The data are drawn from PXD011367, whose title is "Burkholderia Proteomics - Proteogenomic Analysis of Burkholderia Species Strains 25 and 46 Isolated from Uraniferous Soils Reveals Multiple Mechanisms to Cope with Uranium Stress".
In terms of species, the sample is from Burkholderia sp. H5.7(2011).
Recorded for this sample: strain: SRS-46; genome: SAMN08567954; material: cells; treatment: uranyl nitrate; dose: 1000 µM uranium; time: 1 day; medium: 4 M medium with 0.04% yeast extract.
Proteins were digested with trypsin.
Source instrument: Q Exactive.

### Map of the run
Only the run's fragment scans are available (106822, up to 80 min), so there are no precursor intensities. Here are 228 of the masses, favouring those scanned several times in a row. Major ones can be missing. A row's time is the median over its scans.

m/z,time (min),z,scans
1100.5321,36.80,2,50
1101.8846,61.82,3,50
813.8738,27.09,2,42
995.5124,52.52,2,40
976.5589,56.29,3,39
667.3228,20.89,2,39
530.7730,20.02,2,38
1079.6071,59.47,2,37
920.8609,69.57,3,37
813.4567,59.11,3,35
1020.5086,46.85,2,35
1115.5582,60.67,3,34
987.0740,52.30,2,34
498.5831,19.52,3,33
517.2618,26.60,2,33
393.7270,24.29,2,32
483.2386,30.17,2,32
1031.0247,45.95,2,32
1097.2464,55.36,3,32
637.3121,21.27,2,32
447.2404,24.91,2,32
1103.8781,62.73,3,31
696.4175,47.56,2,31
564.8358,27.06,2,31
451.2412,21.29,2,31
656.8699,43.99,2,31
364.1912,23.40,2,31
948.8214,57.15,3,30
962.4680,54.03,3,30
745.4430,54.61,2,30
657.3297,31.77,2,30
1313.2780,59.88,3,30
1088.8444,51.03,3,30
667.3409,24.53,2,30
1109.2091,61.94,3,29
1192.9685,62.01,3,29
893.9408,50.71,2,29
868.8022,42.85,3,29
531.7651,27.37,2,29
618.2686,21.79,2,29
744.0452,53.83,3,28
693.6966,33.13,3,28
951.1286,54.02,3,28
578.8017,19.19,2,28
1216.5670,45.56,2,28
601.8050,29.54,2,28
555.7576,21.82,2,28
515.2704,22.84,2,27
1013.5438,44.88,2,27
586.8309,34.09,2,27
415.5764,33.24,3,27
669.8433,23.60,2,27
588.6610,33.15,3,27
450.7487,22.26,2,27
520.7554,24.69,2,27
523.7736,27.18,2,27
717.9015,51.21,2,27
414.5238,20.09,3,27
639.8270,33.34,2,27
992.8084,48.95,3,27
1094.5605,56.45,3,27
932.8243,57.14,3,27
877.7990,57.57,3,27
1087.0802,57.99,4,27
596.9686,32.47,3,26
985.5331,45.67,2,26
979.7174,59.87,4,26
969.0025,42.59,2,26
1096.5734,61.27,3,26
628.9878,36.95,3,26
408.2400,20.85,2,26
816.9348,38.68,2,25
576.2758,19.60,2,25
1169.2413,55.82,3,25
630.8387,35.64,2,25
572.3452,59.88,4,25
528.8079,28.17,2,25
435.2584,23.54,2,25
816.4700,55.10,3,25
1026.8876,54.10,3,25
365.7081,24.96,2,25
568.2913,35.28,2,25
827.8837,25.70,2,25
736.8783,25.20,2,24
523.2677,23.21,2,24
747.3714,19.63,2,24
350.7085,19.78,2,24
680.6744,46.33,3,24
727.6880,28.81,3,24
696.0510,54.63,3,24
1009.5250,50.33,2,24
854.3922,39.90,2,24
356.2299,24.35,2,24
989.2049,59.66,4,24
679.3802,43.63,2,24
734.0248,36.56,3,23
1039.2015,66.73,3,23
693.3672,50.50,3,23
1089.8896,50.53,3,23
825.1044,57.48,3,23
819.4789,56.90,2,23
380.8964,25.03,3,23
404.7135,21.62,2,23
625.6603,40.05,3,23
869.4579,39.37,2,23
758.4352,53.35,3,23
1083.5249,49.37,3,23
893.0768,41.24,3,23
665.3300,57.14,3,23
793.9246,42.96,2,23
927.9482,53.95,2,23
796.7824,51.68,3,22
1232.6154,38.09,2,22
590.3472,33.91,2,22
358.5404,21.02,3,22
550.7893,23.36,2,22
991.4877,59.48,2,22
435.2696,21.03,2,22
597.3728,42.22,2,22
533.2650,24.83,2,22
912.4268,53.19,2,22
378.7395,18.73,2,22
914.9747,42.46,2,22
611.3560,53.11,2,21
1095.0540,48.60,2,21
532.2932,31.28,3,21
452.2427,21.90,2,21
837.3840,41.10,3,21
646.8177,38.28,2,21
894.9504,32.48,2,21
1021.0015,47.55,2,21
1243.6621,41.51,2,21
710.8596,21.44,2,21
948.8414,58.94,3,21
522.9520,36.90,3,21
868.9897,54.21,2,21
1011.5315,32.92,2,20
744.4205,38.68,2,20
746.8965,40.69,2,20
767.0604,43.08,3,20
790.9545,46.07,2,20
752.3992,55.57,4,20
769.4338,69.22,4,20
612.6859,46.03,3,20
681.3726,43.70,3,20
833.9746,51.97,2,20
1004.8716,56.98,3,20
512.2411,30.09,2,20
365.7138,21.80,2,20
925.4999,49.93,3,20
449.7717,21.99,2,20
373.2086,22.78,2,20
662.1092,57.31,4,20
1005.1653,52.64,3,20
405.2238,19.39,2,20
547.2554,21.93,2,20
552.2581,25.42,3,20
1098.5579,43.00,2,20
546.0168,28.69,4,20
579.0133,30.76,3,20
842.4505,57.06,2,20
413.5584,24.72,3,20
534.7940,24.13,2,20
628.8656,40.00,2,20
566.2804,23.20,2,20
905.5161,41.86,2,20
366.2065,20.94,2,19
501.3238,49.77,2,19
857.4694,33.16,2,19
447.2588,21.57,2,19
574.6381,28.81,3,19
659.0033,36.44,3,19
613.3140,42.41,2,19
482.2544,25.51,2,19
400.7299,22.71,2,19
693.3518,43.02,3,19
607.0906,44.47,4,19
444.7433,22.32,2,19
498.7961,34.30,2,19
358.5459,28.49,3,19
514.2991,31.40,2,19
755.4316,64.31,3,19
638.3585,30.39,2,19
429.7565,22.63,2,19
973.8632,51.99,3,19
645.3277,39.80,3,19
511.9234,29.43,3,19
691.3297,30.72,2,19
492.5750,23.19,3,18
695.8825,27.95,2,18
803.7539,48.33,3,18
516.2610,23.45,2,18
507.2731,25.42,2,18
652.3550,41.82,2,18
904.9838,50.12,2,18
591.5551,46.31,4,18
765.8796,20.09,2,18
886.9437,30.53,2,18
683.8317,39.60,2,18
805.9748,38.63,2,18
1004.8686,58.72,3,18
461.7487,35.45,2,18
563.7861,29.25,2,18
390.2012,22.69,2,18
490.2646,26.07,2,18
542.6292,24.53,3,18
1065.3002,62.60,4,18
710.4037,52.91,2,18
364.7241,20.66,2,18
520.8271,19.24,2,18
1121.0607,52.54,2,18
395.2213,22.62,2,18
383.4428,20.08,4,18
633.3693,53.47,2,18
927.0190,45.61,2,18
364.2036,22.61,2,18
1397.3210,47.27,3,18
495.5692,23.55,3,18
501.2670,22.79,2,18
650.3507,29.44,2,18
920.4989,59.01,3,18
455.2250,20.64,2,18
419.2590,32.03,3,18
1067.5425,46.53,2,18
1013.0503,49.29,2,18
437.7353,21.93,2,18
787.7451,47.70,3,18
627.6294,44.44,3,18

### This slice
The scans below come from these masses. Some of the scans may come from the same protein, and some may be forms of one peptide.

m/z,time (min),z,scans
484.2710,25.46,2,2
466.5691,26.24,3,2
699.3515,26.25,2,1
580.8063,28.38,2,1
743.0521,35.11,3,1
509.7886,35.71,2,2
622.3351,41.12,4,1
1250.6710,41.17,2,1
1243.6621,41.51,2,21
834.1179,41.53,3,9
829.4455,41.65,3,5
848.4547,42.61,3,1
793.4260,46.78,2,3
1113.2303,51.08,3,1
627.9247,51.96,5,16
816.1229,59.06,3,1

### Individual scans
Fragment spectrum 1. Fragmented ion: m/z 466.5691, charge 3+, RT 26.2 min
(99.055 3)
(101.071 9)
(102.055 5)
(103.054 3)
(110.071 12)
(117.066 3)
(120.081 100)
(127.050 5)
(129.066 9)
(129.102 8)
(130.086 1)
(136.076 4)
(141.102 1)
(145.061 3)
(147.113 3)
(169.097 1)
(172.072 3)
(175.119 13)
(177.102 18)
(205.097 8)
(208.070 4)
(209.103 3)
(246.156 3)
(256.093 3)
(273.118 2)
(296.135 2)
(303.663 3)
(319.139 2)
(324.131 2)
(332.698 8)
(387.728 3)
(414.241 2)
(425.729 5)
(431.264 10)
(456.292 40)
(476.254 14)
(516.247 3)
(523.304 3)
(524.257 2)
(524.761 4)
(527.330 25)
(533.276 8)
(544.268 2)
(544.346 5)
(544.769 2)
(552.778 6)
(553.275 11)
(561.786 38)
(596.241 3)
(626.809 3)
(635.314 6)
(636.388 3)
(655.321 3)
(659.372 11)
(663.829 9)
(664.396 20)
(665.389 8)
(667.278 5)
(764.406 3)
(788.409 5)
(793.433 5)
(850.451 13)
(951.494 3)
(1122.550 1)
Candidate: AGFGNTGEHAPIAR [high]
Protein: GCN5 family acetyltransferase (WJ33_02355, A0A103RUE4, Burkholderia ubonensis)
Peak annotations:
(99.055 3) none
(101.071 9) a2+
(102.055 5) imm(E)
(103.054 3) none
(110.071 12) imm(H)
(117.066 3) none
(120.081 100) imm(F)
(127.050 5) none
(129.066 9) b2+
(129.102 8) none
(130.086 1) none
(136.076 4) none
(141.102 1) int. AP-CO
(145.061 3) none
(147.113 3) none
(169.097 1) int. AP
(172.072 3) int. GN
(175.119 13) y1+
(177.102 18) int. GF-CO
(205.097 8) int. GF
(208.070 4) none
(209.103 3) int. HA
(246.156 3) y2+
(256.093 3) none
(273.118 2) int. GNT
(296.135 2) none
(303.663 3) none
(319.139 2) int. FGN
(324.131 2) int. GEH
(332.698 8) y6++
(387.728 3) none
(414.241 2) none
(425.729 5) y8++
(431.264 10) none
(456.292 40) y4+
(476.254 14) y9++
(516.247 3) none
(523.304 3) none
(524.257 2) none
(524.761 4) y10-NH3++
(527.330 25) y5+
(533.276 8) y10++
(544.268 2) none
(544.346 5) none
(544.769 2) none
(552.778 6) y11-H2O++
(553.275 11) y11-NH3++
(561.786 38) y11++
(596.241 3) none
(626.809 3) y12-NH3++
(635.314 6) y12++
(636.388 3) none
(655.321 3) y13-NH3++
(659.372 11) none
(663.829 9) y13++
(664.396 20) y6+
(665.389 8) none
(667.278 5) none
(764.406 3) none
(788.409 5) none
(793.433 5) y7+
(850.451 13) y8+
(951.494 3) y9+
(1122.550 1) none

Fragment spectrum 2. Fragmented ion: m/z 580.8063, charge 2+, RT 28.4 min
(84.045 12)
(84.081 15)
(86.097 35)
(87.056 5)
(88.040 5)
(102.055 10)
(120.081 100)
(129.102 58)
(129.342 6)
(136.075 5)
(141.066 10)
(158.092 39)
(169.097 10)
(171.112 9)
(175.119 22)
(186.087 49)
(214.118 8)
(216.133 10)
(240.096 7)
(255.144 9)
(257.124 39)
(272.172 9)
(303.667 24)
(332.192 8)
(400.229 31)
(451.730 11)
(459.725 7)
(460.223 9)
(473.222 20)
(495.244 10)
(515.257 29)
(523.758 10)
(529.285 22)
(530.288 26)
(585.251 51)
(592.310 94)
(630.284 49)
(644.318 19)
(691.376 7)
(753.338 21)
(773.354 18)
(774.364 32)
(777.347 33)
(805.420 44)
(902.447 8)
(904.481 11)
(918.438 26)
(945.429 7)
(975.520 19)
Candidate: NAAVNVPYGGAK [high]
Protein: Glutamate dehydrogenase (DM43_2483, A0AA89CKR8, Burkholderia cepacia)
Peak annotations:
(84.045 12) none
(84.081 15) imm(K-NH3)
(86.097 35) none
(87.056 5) a1+
(88.040 5) none
(102.055 10) none
(120.081 100) none
(129.102 58) y1-H2O+
(129.342 6) none
(136.075 5) imm(Y)
(141.066 10) none
(158.092 39) a2+
(169.097 10) none
(171.112 9) none
(175.119 22) none
(186.087 49) b2+
(214.118 8) none
(216.133 10) none
(240.096 7) b3-NH3+
(255.144 9) none
(257.124 39) b3+
(272.172 9) none
(303.667 24) none
(332.192 8) y4+
(400.229 31) none
(451.730 11) none
(459.725 7) none
(460.223 9) none
(473.222 20) none
(495.244 10) none
(515.257 29) none
(523.758 10) none
(529.285 22) none
(530.288 26) none
(585.251 51) none
(592.310 94) y6+
(630.284 49) none
(644.318 19) none
(691.376 7) y7+
(753.338 21) none
(773.354 18) none
(774.364 32) none
(777.347 33) none
(805.420 44) y8+
(902.447 8) none
(904.481 11) y9+
(918.438 26) none
(945.429 7) none
(975.520 19) y10+

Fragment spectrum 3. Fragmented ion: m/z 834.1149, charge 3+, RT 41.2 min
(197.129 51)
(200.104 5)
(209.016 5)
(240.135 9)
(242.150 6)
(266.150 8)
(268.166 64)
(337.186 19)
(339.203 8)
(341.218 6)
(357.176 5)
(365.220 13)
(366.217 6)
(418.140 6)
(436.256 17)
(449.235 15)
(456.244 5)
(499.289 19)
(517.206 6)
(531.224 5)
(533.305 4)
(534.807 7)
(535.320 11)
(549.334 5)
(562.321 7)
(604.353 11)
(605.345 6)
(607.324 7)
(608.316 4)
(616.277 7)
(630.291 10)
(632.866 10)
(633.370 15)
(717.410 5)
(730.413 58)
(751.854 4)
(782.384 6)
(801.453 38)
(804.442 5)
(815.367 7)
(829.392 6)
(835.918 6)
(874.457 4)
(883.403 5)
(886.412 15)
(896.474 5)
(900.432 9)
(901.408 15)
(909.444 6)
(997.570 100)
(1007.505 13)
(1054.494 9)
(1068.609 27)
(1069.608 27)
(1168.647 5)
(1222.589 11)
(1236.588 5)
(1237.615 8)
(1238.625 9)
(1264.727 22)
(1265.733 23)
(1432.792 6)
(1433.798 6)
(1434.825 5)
Candidate: none found

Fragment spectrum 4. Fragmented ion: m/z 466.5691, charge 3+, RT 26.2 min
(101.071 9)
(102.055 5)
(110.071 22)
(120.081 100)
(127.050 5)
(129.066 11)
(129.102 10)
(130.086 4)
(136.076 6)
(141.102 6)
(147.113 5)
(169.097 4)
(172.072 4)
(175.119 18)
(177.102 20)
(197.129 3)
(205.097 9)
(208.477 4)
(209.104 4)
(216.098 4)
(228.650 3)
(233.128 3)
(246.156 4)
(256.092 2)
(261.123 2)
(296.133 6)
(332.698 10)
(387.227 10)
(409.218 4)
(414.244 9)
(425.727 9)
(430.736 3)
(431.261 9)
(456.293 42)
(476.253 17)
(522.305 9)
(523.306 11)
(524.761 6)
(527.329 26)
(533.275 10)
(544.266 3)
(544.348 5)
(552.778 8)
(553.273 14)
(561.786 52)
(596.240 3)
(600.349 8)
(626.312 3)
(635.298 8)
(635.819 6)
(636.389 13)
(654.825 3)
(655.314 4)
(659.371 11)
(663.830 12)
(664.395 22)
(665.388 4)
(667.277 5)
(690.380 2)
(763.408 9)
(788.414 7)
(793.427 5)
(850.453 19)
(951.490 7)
The same precursor as scan 1 and at about the same time. Shared peaks include that scan's y6++, y7+, y8+, y8++, y9++, y10++, y11++ and y13++.
Candidate: AGFGNTGEHAPIAR [high]
Protein: GCN5 family acetyltransferase (WJ33_02355, A0A103RUE4, Burkholderia ubonensis)
Peak annotations:
(101.071 9) a2+
(102.055 5) imm(E)
(110.071 22) imm(H)
(120.081 100) imm(F)
(127.050 5) none
(129.066 11) b2+
(129.102 10) none
(130.086 4) none
(136.076 6) none
(141.102 6) int. AP-CO
(147.113 5) none
(169.097 4) int. AP
(172.072 4) int. GN
(175.119 18) y1+
(177.102 20) int. GF-CO
(197.129 3) none
(205.097 9) int. GF
(208.477 4) none
(209.104 4) int. HA
(216.098 4) int. NT
(228.650 3) y4++
(233.128 3) none
(246.156 4) y2+
(256.092 2) none
(261.123 2) none
(296.133 6) none
(332.698 10) y6++
(387.227 10) none
(409.218 4) none
(414.244 9) none
(425.727 9) y8++
(430.736 3) none
(431.261 9) none
(456.293 42) y4+
(476.253 17) y9++
(522.305 9) none
(523.306 11) none
(524.761 6) y10-NH3++
(527.329 26) y5+
(533.275 10) y10++
(544.266 3) none
(544.348 5) none
(552.778 8) y11-H2O++
(553.273 14) y11-NH3++
(561.786 52) y11++
(596.240 3) none
(600.349 8) none
(626.312 3) y12-H2O++
(635.298 8) none
(635.819 6) none
(636.389 13) none
(654.825 3) y13-H2O++
(655.314 4) y13-NH3++
(659.371 11) none
(663.830 12) y13++
(664.395 22) none
(665.388 4) none
(667.277 5) none
(690.380 2) none
(763.408 9) none
(788.414 7) none
(793.427 5) y7+
(850.453 19) y8+
(951.490 7) none

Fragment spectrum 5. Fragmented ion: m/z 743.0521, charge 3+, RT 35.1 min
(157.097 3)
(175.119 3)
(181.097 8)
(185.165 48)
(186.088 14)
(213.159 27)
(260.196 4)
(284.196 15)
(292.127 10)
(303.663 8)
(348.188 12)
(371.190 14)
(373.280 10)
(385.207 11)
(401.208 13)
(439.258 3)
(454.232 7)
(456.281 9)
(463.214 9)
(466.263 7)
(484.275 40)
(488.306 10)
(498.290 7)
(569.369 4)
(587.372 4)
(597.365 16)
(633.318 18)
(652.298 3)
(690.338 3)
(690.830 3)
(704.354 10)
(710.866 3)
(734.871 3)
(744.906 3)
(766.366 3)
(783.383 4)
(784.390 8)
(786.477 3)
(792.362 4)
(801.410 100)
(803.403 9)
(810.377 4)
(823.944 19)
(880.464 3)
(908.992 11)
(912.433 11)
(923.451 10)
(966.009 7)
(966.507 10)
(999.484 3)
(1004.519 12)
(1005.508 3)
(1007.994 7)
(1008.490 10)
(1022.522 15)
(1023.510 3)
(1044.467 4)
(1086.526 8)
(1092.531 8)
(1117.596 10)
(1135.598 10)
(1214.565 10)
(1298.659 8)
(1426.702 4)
Candidate: VIAVQDHTGTIYQPAGLDSNK [high]
Protein: Glutamate dehydrogenase (DM43_2483, A0AA89CKR8, Burkholderia cepacia)
Peak annotations:
(157.097 3) none
(175.119 3) none
(181.097 8) none
(185.165 48) a2+
(186.088 14) none
(213.159 27) b2+
(260.196 4) none
(284.196 15) b3+
(292.127 10) int. YQ
(303.663 8) none
(348.188 12) y3+
(371.190 14) none
(373.280 10) none
(385.207 11) none
(401.208 13) y8++
(439.258 3) none
(454.232 7) int. PAGLD
(456.281 9) none
(463.214 9) y4+
(466.263 7) none
(484.275 40) none
(488.306 10) none
(498.290 7) none
(569.369 4) none
(587.372 4) none
(597.365 16) none
(633.318 18) y6+
(652.298 3) none
(690.338 3) none
(690.830 3) none
(704.354 10) y7+
(710.866 3) none
(734.871 3) none
(744.906 3) none
(766.366 3) none
(783.383 4) none
(784.390 8) none
(786.477 3) none
(792.362 4) none
(801.410 100) y8+
(803.403 9) none
(810.377 4) none
(823.944 19) none
(880.464 3) none
(908.992 11) none
(912.433 11) y9-NH3+
(923.451 10) none
(966.009 7) none
(966.507 10) none
(999.484 3) y19-NH3++
(1004.519 12) b10-H2O+
(1005.508 3) none
(1007.994 7) y19++
(1008.490 10) y19++ isotope
(1022.522 15) b10+
(1023.510 3) none
(1044.467 4) none
(1086.526 8) none
(1092.531 8) y10+
(1117.596 10) b11-H2O+
(1135.598 10) b11+
(1214.565 10) none
(1298.659 8) b12+
(1426.702 4) none

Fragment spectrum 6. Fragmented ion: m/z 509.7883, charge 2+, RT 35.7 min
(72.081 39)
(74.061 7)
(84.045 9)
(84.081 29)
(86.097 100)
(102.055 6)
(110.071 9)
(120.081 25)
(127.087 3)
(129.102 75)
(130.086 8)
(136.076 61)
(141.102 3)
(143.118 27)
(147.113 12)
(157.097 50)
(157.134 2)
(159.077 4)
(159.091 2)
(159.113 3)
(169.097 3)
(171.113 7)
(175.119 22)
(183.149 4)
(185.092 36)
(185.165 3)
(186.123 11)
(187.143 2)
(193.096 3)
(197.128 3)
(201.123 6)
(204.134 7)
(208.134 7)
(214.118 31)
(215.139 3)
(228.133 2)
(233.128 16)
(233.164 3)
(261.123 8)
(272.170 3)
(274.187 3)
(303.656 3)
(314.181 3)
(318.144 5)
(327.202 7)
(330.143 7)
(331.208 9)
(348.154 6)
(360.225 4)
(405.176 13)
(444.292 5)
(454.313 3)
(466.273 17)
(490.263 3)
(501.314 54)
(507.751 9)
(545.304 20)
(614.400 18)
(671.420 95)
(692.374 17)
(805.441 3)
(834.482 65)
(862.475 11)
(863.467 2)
Candidate: SPYGIGLGVR [high]
Protein: Aldehyde dehydrogenase (WJ53_02855, A0AB73G1T3, Burkholderia ubonensis)
Peak annotations:
(72.081 39) imm(V)
(74.061 7) none
(84.045 9) none
(84.081 29) none
(86.097 100) imm(L/I)
(102.055 6) none
(110.071 9) none
(120.081 25) none
(127.087 3) none
(129.102 75) none
(130.086 8) none
(136.076 61) imm(Y)
(141.102 3) none
(143.118 27) int. GI-CO
(147.113 12) none
(157.097 50) a2+
(157.134 2) none
(159.077 4) none
(159.091 2) none
(159.113 3) none
(169.097 3) none
(171.113 7) int. GI
(175.119 22) y1+
(183.149 4) none
(185.092 36) b2+
(185.165 3) none
(186.123 11) none
(187.143 2) none
(193.096 3) none
(197.128 3) none
(201.123 6) none
(204.134 7) none
(208.134 7) none
(214.118 31) none
(215.139 3) none
(228.133 2) int. GIG
(233.128 16) int. PY-CO
(233.164 3) none
(261.123 8) int. PY
(272.170 3) none
(274.187 3) y2+
(303.656 3) none
(314.181 3) y3-NH3+
(318.144 5) int. PYG
(327.202 7) int. GLGV
(330.143 7) b3-H2O+
(331.208 9) y3+
(348.154 6) b3+
(360.225 4) none
(405.176 13) b4+
(444.292 5) y4+
(454.313 3) none
(466.273 17) y9++
(490.263 3) none
(501.314 54) y5+
(507.751 9) none
(545.304 20) none
(614.400 18) y6+
(671.420 95) y7+
(692.374 17) none
(805.441 3) none
(834.482 65) y8+
(862.475 11) none
(863.467 2) none

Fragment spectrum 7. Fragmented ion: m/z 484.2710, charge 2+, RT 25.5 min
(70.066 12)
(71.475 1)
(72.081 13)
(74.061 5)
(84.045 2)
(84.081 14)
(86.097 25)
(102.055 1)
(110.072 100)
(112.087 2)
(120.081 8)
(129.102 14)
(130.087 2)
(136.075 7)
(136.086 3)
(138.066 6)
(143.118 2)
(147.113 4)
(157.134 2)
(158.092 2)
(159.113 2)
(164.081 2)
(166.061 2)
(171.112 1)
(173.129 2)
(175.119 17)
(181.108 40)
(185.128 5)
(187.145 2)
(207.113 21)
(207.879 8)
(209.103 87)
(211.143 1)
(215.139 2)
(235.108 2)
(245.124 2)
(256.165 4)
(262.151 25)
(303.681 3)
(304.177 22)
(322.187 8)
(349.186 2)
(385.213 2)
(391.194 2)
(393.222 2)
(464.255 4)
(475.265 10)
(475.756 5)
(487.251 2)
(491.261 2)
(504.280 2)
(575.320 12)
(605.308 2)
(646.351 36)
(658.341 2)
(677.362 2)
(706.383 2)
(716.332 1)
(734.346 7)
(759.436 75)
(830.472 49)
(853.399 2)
Candidate: HALAAIESR [high]
Protein: Aldehyde dehydrogenase (WJ53_02855, A0AB73G1T3, Burkholderia ubonensis)
Peak annotations:
(70.066 12) none
(71.475 1) none
(72.081 13) none
(74.061 5) none
(84.045 2) imm(E-H2O)
(84.081 14) none
(86.097 25) imm(L/I)
(102.055 1) imm(E)
(110.072 100) imm(H)
(112.087 2) imm(R-NH3)
(120.081 8) none
(129.102 14) none
(130.087 2) none
(136.075 7) none
(136.086 3) none
(138.066 6) none
(143.118 2) none
(147.113 4) none
(157.134 2) int. AL-CO
(158.092 2) y1-NH3+
(159.113 2) none
(164.081 2) none
(166.061 2) none
(171.112 1) none
(173.129 2) none
(175.119 17) y1+
(181.108 40) a2+
(185.128 5) int. AL
(187.145 2) none
(207.113 21) none
(207.879 8) none
(209.103 87) b2+
(211.143 1) none
(215.139 2) none
(235.108 2) none
(245.124 2) y2-NH3+
(256.165 4) int. ALA
(262.151 25) y2+
(303.681 3) none
(304.177 22) b3-H2O+
(322.187 8) b3+
(349.186 2) none
(385.213 2) none
(391.194 2) y3+
(393.222 2) b4+
(464.255 4) none
(475.265 10) parent-H2O++
(475.756 5) parent-NH3++
(487.251 2) y4-NH3+
(491.261 2) none
(504.280 2) y4+
(575.320 12) y5+
(605.308 2) none
(646.351 36) y6+
(658.341 2) none
(677.362 2) none
(706.383 2) b7+
(716.332 1) none
(734.346 7) none
(759.436 75) y7+
(830.472 49) y8+
(853.399 2) none

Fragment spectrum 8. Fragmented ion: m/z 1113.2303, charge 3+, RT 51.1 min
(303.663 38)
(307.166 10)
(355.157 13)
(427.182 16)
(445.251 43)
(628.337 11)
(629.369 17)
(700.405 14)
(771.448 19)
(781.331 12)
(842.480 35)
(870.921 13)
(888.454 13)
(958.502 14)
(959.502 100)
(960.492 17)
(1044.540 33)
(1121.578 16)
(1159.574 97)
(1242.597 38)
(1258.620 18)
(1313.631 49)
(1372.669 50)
Candidate: AASLREPYAPGEAPEAELLNVDSDAAAAIAAQR [fairly high]
Protein: GCN5 family acetyltransferase (WJ33_02355, A0A103RUE4, Burkholderia ubonensis)
Peak annotations:
(303.663 38) none
(307.166 10) none
(355.157 13) int. APGE
(427.182 16) int. EAPE
(445.251 43) y4+
(628.337 11) b6+
(629.369 17) y6+
(700.405 14) y7+
(771.448 19) y8+
(781.331 12) none
(842.480 35) y9+
(870.921 13) none
(888.454 13) b8+
(958.502 14) none
(959.502 100) b9+
(960.492 17) none
(1044.540 33) y11+
(1121.578 16) none
(1159.574 97) y12+
(1242.597 38) b12+
(1258.620 18) y13+
(1313.631 49) b13+
(1372.669 50) y14+

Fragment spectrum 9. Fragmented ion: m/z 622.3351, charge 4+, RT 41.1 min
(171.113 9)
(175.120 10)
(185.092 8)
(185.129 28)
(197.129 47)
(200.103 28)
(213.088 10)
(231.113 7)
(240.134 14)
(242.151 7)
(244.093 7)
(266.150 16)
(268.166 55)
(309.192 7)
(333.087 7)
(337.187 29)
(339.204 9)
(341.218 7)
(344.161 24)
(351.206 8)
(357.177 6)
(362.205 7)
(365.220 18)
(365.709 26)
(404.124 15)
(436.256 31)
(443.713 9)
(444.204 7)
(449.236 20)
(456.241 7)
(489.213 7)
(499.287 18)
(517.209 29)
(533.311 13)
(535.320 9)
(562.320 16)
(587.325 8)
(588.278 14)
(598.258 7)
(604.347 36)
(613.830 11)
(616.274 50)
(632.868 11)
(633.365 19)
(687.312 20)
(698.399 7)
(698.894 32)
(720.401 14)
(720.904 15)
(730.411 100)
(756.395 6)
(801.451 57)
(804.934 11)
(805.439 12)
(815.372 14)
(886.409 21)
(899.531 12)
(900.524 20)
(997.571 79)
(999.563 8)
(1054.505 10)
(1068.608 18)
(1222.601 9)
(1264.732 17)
Candidate: C(cam)DGALVAQAPQPPVAPVAPAITSQK [fairly high]
Protein: OmpA family protein (C5615_20745, A0A095E0M1, Burkholderia cepacia)
Peak annotations:
(171.113 9) none
(175.120 10) none
(185.092 8) none
(185.129 28) none
(197.129 47) none
(200.103 28) none
(213.088 10) none
(231.113 7) none
(240.134 14) none
(242.151 7) none
(244.093 7) none
(266.150 16) none
(268.166 55) none
(309.192 7) none
(333.087 7) b3+
(337.187 29) none
(339.204 9) none
(341.218 7) none
(344.161 24) none
(351.206 8) none
(357.177 6) none
(362.205 7) y3+
(365.220 18) none
(365.709 26) none
(404.124 15) b4+
(436.256 31) none
(443.713 9) none
(444.204 7) none
(449.236 20) none
(456.241 7) none
(489.213 7) a5+
(499.287 18) none
(517.209 29) b5+
(533.311 13) none
(535.320 9) none
(562.320 16) none
(587.325 8) none
(588.278 14) a6+
(598.258 7) none
(604.347 36) none
(613.830 11) none
(616.274 50) b6+
(632.868 11) none
(633.365 19) none
(687.312 20) b7+
(698.399 7) none
(698.894 32) none
(720.401 14) none
(720.904 15) none
(730.411 100) none
(756.395 6) none
(801.451 57) none
(804.934 11) none
(805.439 12) none
(815.372 14) b8+
(886.409 21) b9+
(899.531 12) none
(900.524 20) none
(997.571 79) none
(999.563 8) none
(1054.505 10) none
(1068.608 18) y22-H2O++
(1222.601 9) none
(1264.732 17) none

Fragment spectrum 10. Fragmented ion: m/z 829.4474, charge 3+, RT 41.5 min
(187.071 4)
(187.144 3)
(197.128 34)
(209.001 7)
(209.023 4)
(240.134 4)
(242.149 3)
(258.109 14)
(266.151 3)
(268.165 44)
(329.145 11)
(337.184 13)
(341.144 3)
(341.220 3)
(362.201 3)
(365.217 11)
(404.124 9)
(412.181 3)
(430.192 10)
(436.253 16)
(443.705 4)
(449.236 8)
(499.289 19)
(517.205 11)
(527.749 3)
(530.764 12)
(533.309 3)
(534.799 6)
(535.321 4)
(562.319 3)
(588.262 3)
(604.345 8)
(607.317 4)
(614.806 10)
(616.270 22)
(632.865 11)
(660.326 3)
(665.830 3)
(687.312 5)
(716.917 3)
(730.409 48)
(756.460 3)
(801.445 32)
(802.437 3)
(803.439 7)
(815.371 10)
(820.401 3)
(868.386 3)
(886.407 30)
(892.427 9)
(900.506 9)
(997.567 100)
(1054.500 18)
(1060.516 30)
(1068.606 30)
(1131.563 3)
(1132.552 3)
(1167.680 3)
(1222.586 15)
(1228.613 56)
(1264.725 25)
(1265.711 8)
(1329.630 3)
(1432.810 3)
The same neutral mass as scan 9, at another charge and at about the same time. Shared peaks include that scan's b4+, b5+, b6+, b7+, b8+, b9+ and y3+.
Candidate: C(cam)DGALVAQAPQPPVAPVAPAITSQK [fairly high]
Protein: OmpA family protein (C5615_20745, A0A095E0M1, Burkholderia cepacia)
Peak annotations:
(187.071 4) none
(187.144 3) none
(197.128 34) none
(209.001 7) none
(209.023 4) none
(240.134 4) none
(242.149 3) none
(258.109 14) none
(266.151 3) none
(268.165 44) none
(329.145 11) none
(337.184 13) none
(341.144 3) none
(341.220 3) none
(362.201 3) y3+
(365.217 11) none
(404.124 9) b4+
(412.181 3) none
(430.192 10) none
(436.253 16) none
(443.705 4) none
(449.236 8) none
(499.289 19) none
(517.205 11) b5+
(527.749 3) none
(530.764 12) none
(533.309 3) y11-NH3++
(534.799 6) none
(535.321 4) none
(562.319 3) none
(588.262 3) none
(604.345 8) none
(607.317 4) none
(614.806 10) none
(616.270 22) b6+
(632.865 11) none
(660.326 3) none
(665.830 3) none
(687.312 5) b7+
(716.917 3) none
(730.409 48) none
(756.460 3) none
(801.445 32) none
(802.437 3) none
(803.439 7) none
(815.371 10) b8+
(820.401 3) none
(868.386 3) b9-H2O+
(886.407 30) b9+
(892.427 9) none
(900.506 9) y18++
(997.567 100) none
(1054.500 18) none
(1060.516 30) none
(1068.606 30) y22-H2O++
(1131.563 3) none
(1132.552 3) none
(1167.680 3) none
(1222.586 15) none
(1228.613 56) none
(1264.725 25) none
(1265.711 8) none
(1329.630 3) none
(1432.810 3) none

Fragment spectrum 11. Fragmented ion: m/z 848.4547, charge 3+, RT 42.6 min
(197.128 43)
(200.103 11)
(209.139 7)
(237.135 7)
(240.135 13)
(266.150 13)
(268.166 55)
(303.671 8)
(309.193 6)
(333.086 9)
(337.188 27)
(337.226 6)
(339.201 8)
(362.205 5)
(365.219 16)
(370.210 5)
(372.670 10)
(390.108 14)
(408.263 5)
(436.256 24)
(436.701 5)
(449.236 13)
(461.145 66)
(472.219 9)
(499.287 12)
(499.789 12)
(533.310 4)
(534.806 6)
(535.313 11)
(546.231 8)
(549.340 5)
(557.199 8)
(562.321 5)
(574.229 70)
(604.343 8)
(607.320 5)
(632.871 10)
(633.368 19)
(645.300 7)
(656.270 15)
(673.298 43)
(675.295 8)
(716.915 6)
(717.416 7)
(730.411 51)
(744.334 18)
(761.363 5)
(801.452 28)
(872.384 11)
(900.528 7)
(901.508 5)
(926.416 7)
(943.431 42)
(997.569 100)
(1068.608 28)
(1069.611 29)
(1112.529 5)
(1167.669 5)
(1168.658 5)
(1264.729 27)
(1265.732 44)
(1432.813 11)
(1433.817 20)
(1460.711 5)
Candidate: C(cam)D(cam)GALVAQAPQPPVAPVAPAITSQK [very low] or (cam)-C(cam)DGALVAQAPQPPVAPVAPAITSQK [very low]
Protein: OmpA family protein (C5615_20745, A0A095E0M1, Burkholderia cepacia), if the peptide is right
Peak annotations, assuming the first:
(197.128 43) none
(200.103 11) none
(209.139 7) none
(237.135 7) none
(240.135 13) int. APA
(266.150 13) none
(268.166 55) int. PVA
(303.671 8) none
(309.193 6) none
(333.086 9) b2+
(337.188 27) none
(337.226 6) none
(339.201 8) int. APVA
(362.205 5) y3+
(365.219 16) int. PPVA
(370.210 5) int. VAQA
(372.670 10) none
(390.108 14) b3+
(408.263 5) none
(436.256 24) int. PVAPA
(436.701 5) none
(449.236 13) none
(461.145 66) b4+
(472.219 9) none
(499.287 12) none
(499.789 12) none
(533.310 4) none
(534.806 6) none
(535.313 11) none
(546.231 8) a5+
(549.340 5) int. PVAPAI
(557.199 8) none
(562.321 5) none
(574.229 70) b5+
(604.343 8) none
(607.320 5) none
(632.871 10) none
(633.368 19) none
(645.300 7) a6+
(656.270 15) none
(673.298 43) b6+
(675.295 8) none
(716.915 6) none
(717.416 7) none
(730.411 51) none
(744.334 18) b7+
(761.363 5) none
(801.452 28) none
(872.384 11) none
(900.528 7) none
(901.508 5) none
(926.416 7) none
(943.431 42) b9+
(997.569 100) none
(1068.608 28) y22-H2O++
(1069.611 29) none
(1112.529 5) none
(1167.669 5) none
(1168.658 5) none
(1264.729 27) none
(1265.732 44) none
(1432.813 11) none
(1433.817 20) none
(1460.711 5) none

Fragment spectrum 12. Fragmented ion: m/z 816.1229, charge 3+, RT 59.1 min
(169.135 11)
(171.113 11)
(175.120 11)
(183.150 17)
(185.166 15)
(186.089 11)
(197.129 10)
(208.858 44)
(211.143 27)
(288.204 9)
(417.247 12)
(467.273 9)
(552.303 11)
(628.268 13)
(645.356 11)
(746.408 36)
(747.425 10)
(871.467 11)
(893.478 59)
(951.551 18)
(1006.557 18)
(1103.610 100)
Candidate: VPILANLTEFGSTPLFTLDELR [fairly high]
Protein: 2-methylisocitrate lyase (prpB, A0AAQ0JPE6, Burkholderia cepacia)
Peak annotations:
(169.135 11) a2+
(171.113 11) none
(175.120 11) y1+
(183.150 17) int. PI-CO
(185.166 15) none
(186.089 11) int. AN
(197.129 10) b2+
(208.858 44) none
(211.143 27) int. PI
(288.204 9) y2+
(417.247 12) y3+
(467.273 9) none
(552.303 11) y9++
(628.268 13) none
(645.356 11) y5+
(746.408 36) y6+
(747.425 10) none
(871.467 11) none
(893.478 59) y7+
(951.551 18) b9+
(1006.557 18) y8+
(1103.610 100) y9+

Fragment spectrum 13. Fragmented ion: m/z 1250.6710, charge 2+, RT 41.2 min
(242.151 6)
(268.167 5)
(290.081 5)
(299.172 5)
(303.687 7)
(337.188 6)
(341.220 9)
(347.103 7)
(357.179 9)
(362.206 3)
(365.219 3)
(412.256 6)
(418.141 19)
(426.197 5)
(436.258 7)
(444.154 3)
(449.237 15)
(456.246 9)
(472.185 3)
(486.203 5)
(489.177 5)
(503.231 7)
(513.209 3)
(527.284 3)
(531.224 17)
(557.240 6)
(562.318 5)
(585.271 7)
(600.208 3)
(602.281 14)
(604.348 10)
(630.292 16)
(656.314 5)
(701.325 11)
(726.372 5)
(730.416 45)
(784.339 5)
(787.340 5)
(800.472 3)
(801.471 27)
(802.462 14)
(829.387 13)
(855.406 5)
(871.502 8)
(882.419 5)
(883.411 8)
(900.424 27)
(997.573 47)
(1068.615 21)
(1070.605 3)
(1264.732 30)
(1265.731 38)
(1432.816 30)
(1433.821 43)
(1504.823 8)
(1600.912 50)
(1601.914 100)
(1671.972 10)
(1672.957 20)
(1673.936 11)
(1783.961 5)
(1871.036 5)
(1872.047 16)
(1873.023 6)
Candidate: unassigned

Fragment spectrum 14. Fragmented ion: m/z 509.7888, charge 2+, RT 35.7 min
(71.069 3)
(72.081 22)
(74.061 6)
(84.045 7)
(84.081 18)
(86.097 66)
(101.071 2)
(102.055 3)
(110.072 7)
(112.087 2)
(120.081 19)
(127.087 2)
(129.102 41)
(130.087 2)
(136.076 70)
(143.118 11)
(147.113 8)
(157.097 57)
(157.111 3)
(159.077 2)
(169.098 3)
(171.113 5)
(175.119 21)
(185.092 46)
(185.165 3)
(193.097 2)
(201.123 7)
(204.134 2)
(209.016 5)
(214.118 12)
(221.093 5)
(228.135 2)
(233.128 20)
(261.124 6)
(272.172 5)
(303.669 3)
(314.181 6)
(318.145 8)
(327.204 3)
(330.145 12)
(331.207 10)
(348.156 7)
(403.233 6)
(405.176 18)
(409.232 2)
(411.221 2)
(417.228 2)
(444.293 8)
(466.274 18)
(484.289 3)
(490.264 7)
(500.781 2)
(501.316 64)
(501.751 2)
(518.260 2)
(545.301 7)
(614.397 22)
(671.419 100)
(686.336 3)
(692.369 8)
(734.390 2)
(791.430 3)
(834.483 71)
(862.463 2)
Same precursor as scan 6 and at about the same time. The peaks in common include that scan's y1+, y3+, y4+, y5+, y6+, y7+, y8+ and y9++.
Candidate: SPYGIGLGVR [high]
Protein: Aldehyde dehydrogenase (WJ53_02855, A0AB73G1T3, Burkholderia ubonensis)
Peak annotations:
(71.069 3) none
(72.081 22) imm(V)
(74.061 6) none
(84.045 7) none
(84.081 18) none
(86.097 66) imm(L/I)
(101.071 2) none
(102.055 3) none
(110.072 7) none
(112.087 2) imm(R-NH3)
(120.081 19) none
(127.087 2) none
(129.102 41) none
(130.087 2) none
(136.076 70) imm(Y)
(143.118 11) int. GI-CO
(147.113 8) none
(157.097 57) a2+
(157.111 3) none
(159.077 2) none
(169.098 3) none
(171.113 5) int. GI
(175.119 21) y1+
(185.092 46) b2+
(185.165 3) none
(193.097 2) int. YG-CO
(201.123 7) none
(204.134 2) none
(209.016 5) none
(214.118 12) none
(221.093 5) int. YG
(228.135 2) int. GIG
(233.128 20) int. PY-CO
(261.124 6) int. PY
(272.172 5) none
(303.669 3) none
(314.181 6) y3-NH3+
(318.145 8) int. PYG
(327.204 3) int. GLGV
(330.145 12) b3-H2O+
(331.207 10) y3+
(348.156 7) b3+
(403.233 6) none
(405.176 18) b4+
(409.232 2) y8-NH3++
(411.221 2) none
(417.228 2) none
(444.293 8) y4+
(466.274 18) y9++
(484.289 3) y5-NH3+
(490.264 7) a5+
(500.781 2) parent-H2O++
(501.316 64) y5+
(501.751 2) none
(518.260 2) b5+
(545.301 7) none
(614.397 22) y6+
(671.419 100) y7+
(686.336 3) none
(692.369 8) none
(734.390 2) none
(791.430 3) none
(834.483 71) y8+
(862.463 2) none

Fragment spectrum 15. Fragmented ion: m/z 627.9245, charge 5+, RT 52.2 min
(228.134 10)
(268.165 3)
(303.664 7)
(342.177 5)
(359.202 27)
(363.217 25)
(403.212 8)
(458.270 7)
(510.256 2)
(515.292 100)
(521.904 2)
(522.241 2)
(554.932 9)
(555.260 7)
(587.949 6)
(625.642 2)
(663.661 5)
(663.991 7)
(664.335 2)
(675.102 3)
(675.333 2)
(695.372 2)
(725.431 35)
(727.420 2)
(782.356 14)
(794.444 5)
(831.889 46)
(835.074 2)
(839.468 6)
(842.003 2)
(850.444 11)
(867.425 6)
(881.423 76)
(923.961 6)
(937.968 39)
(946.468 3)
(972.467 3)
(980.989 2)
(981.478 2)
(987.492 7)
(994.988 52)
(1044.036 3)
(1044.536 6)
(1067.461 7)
Candidate: unidentified

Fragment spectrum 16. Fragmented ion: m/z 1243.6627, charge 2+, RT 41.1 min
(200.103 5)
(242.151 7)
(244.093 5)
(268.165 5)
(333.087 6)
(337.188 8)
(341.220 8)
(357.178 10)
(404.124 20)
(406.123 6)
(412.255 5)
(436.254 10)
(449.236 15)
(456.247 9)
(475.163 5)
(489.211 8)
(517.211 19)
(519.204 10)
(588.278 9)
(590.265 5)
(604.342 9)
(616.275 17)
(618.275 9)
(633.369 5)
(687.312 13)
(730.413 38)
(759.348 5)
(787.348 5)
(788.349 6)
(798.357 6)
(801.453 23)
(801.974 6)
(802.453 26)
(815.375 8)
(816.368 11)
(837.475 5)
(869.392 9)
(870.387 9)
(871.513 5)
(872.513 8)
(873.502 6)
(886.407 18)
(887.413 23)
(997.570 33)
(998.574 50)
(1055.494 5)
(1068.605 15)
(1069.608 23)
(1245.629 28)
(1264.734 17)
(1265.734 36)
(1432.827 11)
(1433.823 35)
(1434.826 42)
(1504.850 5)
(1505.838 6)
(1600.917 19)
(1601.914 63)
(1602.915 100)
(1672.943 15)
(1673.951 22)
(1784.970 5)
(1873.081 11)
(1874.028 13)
The same neutral mass as scan 9, at another charge and at about the same time. Shared peaks include scan 9's b3+, b4+, b5+, b6+, b7+, b8+ and b9+.
Candidate: C(cam)DGALVAQAPQPPVAPVAPAITSQK [fairly high]
Protein: OmpA family protein (C5615_20745, A0A095E0M1, Burkholderia cepacia)
Peak annotations:
(200.103 5) none
(242.151 7) none
(244.093 5) none
(268.165 5) none
(333.087 6) b3+
(337.188 8) none
(341.220 8) none
(357.178 10) none
(404.124 20) b4+
(406.123 6) none
(412.255 5) none
(436.254 10) none
(449.236 15) none
(456.247 9) none
(475.163 5) none
(489.211 8) a5+
(517.211 19) b5+
(519.204 10) none
(588.278 9) a6+
(590.265 5) none
(604.342 9) none
(616.275 17) b6+
(618.275 9) none
(633.369 5) none
(687.312 13) b7+
(730.413 38) none
(759.348 5) none
(787.348 5) none
(788.349 6) none
(798.357 6) b8-NH3+
(801.453 23) none
(801.974 6) none
(802.453 26) none
(815.375 8) b8+
(816.368 11) none
(837.475 5) none
(869.392 9) b9-NH3+
(870.387 9) none
(871.513 5) none
(872.513 8) none
(873.502 6) none
(886.407 18) b9+
(887.413 23) none
(997.570 33) none
(998.574 50) none
(1055.494 5) none
(1068.605 15) y22-H2O++
(1069.608 23) none
(1245.629 28) none
(1264.734 17) none
(1265.734 36) none
(1432.827 11) none
(1433.823 35) none
(1434.826 42) none
(1504.850 5) none
(1505.838 6) none
(1600.917 19) y16+
(1601.914 63) none
(1602.915 100) none
(1672.943 15) none
(1673.951 22) none
(1784.970 5) none
(1873.081 11) none
(1874.028 13) none

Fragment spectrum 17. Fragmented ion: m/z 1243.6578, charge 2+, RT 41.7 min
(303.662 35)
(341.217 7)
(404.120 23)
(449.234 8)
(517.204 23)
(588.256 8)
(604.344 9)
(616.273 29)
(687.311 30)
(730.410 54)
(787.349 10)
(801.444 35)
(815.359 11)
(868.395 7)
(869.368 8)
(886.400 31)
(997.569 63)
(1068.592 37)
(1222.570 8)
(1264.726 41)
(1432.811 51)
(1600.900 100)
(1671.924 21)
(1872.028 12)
Same precursor as scan 16. Recurring here: scan 16's b4+, b5+, b6+, b7+, b8+, b9+ and y16+.
Candidate: C(cam)DGALVAQAPQPPVAPVAPAITSQK [fairly high]
Protein: OmpA family protein (C5615_20745, A0A095E0M1, Burkholderia cepacia)
Peak annotations:
(303.662 35) none
(341.217 7) int. GALV
(404.120 23) b4+
(449.234 8) none
(517.204 23) b5+
(588.256 8) none
(604.344 9) none
(616.273 29) b6+
(687.311 30) b7+
(730.410 54) none
(787.349 10) none
(801.444 35) none
(815.359 11) b8+
(868.395 7) b9-H2O+
(869.368 8) b9-NH3+
(886.400 31) b9+
(997.569 63) none
(1068.592 37) y22-H2O++
(1222.570 8) none
(1264.726 41) none
(1432.811 51) none
(1600.900 100) y16+
(1671.924 21) y17+
(1872.028 12) none

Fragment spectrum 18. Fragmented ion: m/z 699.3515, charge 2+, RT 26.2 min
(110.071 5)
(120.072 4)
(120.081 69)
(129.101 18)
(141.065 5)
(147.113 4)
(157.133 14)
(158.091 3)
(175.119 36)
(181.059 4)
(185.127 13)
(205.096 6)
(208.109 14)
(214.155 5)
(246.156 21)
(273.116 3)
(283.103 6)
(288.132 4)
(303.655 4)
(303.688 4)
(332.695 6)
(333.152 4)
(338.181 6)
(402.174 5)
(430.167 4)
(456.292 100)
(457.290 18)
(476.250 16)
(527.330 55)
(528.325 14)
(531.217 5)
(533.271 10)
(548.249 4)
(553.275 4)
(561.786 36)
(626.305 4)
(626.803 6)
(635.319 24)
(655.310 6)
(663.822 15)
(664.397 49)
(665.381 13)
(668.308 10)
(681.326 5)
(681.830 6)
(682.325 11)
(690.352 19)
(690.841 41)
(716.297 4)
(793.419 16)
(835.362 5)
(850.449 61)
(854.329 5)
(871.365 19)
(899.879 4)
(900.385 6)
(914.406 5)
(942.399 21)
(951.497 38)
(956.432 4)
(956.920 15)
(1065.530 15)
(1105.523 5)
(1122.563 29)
The same neutral mass as scan 1, in a different charge state and at about the same time. Shared peaks include scan 1's y7+, y8+, y9+, y9++, y10++, y11++, y12++ and y13++.
Candidate: AGFGNTGEHAPIAR [high]
Protein: GCN5 family acetyltransferase (WJ33_02355, A0A103RUE4, Burkholderia ubonensis)
Peak annotations:
(110.071 5) imm(H)
(120.072 4) none
(120.081 69) imm(F)
(129.101 18) none
(141.065 5) none
(147.113 4) none
(157.133 14) int. IA-CO
(158.091 3) y1-NH3+
(175.119 36) y1+
(181.059 4) none
(185.127 13) int. IA
(205.096 6) int. GF
(208.109 14) none
(214.155 5) none
(246.156 21) y2+
(273.116 3) int. GNT
(283.103 6) none
(288.132 4) none
(303.655 4) none
(303.688 4) none
(332.695 6) none
(333.152 4) b4+
(338.181 6) none
(402.174 5) none
(430.167 4) b5-NH3+
(456.292 100) y4+
(457.290 18) none
(476.250 16) y9++
(527.330 55) y5+
(528.325 14) none
(531.217 5) b6-NH3+
(533.271 10) y10++
(548.249 4) b6+
(553.275 4) y11-NH3++
(561.786 36) y11++
(626.305 4) y12-H2O++
(626.803 6) y12-NH3++
(635.319 24) y12++
(655.310 6) y13-NH3++
(663.822 15) y13++
(664.397 49) y6+
(665.381 13) none
(668.308 10) none
(681.326 5) none
(681.830 6) none
(682.325 11) none
(690.352 19) parent-H2O++
(690.841 41) parent-NH3++
(716.297 4) b8-H2O+
(793.419 16) y7+
(835.362 5) none
(850.449 61) y8+
(854.329 5) b9-NH3+
(871.365 19) b9+
(899.879 4) none
(900.385 6) none
(914.406 5) a10+
(942.399 21) b10+
(951.497 38) y9+
(956.432 4) none
(956.920 15) none
(1065.530 15) y10+
(1105.523 5) y11-NH3+
(1122.563 29) y11+

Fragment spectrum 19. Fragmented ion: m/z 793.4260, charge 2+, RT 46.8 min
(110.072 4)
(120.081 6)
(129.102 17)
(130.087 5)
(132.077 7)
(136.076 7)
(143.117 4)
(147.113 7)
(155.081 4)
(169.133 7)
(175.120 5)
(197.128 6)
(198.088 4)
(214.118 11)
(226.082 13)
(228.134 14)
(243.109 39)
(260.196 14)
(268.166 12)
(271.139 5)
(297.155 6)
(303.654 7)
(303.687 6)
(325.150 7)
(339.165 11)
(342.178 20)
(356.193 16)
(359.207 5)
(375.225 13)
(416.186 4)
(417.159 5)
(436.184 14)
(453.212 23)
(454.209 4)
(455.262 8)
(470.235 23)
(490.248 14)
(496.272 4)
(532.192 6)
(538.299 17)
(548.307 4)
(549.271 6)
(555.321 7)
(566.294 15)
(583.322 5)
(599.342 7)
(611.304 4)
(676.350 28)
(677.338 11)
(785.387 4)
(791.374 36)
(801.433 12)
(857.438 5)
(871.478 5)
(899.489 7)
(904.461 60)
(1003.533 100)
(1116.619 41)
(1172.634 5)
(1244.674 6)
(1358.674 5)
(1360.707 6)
Candidate: AGVNQIVIDSVDDLK [high]
Protein: Aldehyde dehydrogenase (WJ53_02855, A0AB73G1T3, Burkholderia ubonensis)
Peak annotations:
(110.072 4) none
(120.081 6) none
(129.102 17) y1-H2O+
(130.087 5) y1-NH3+
(132.077 7) none
(136.076 7) none
(143.117 4) none
(147.113 7) y1+
(155.081 4) none
(169.133 7) none
(175.120 5) none
(197.128 6) none
(198.088 4) none
(214.118 11) int. VN
(226.082 13) none
(228.134 14) b3+
(243.109 39) int. NQ
(260.196 14) y2+
(268.166 12) none
(271.139 5) int. GVN
(297.155 6) none
(303.654 7) none
(303.687 6) none
(325.150 7) b4-NH3+
(339.165 11) none
(342.178 20) b4+
(356.193 16) int. NQI
(359.207 5) none
(375.225 13) y3+
(416.186 4) none
(417.159 5) int. DSVD
(436.184 14) none
(453.212 23) b5-NH3+
(454.209 4) none
(455.262 8) int. VNQI
(470.235 23) b5+
(490.248 14) y4+
(496.272 4) none
(532.192 6) none
(538.299 17) none
(548.307 4) none
(549.271 6) none
(555.321 7) none
(566.294 15) b6-NH3+
(583.322 5) b6+
(599.342 7) none
(611.304 4) none
(676.350 28) y6+
(677.338 11) none
(785.387 4) none
(791.374 36) y7+
(801.433 12) none
(857.438 5) none
(871.478 5) none
(899.489 7) none
(904.461 60) y8+
(1003.533 100) y9+
(1116.619 41) y10+
(1172.634 5) none
(1244.674 6) y11+
(1358.674 5) none
(1360.707 6) none

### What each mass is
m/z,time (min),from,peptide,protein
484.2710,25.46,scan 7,HALAAIESR,Aldehyde dehydrogenase (A0AB73G1T3)
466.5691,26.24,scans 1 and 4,AGFGNTGEHAPIAR,GCN5 family acetyltransferase (A0A103RUE4)
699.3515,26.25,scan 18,AGFGNTGEHAPIAR,GCN5 family acetyltransferase (A0A103RUE4)
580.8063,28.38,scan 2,NAAVNVPYGGAK,Glutamate dehydrogenase (A0AA89CKR8)
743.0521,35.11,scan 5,VIAVQDHTGTIYQPAGLDSNK,Glutamate dehydrogenase (A0AA89CKR8)
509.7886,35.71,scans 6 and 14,SPYGIGLGVR,Aldehyde dehydrogenase (A0AB73G1T3)
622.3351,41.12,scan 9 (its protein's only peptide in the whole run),C(cam)DGALVAQAPQPPVAPVAPAITSQK,OmpA family protein (A0A095E0M1) (rests on one peptide)
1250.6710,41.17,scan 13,unknown,-
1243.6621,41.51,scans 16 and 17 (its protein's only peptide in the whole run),C(cam)DGALVAQAPQPPVAPVAPAITSQK,OmpA family protein (A0A095E0M1) (rests on one peptide)
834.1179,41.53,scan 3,unknown,-
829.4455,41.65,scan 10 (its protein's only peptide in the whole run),C(cam)DGALVAQAPQPPVAPVAPAITSQK,OmpA family protein (A0A095E0M1) (rests on one peptide)
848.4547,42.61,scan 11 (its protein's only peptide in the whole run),C(cam)D(cam)GALVAQAPQPPVAPVAPAITSQK (only a guess),"OmpA family protein (A0A095E0M1), if the peptide is right (rests on one peptide)"
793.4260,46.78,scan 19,AGVNQIVIDSVDDLK,Aldehyde dehydrogenase (A0AB73G1T3)
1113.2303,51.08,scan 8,AASLREPYAPGEAPEAELLNVDSDAAAAIAAQR,GCN5 family acetyltransferase (A0A103RUE4)
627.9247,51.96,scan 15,unknown,-
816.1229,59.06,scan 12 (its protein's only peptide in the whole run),VPILANLTEFGSTPLFTLDELR,prpB (rests on one peptide)

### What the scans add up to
- Scans 1, 4, 8 and 18: 2 peptides of GCN5 family acetyltransferase (WJ33_02355, A0A103RUE4, Burkholderia ubonensis). These scans cover residues 23-55 and 142-155 of its 170 residues.
- Scans 2 and 5: 2 peptides of Glutamate dehydrogenase (DM43_2483, A0AA89CKR8, Burkholderia cepacia). These scans cover residues 107-118 and 249-269 of its 428 residues.
- Scans 6, 7, 14 and 19: 3 peptides of Aldehyde dehydrogenase (WJ53_02855, A0AB73G1T3, Burkholderia ubonensis). These scans cover residues 15-23, 74-83 and 311-325 of its 568 residues.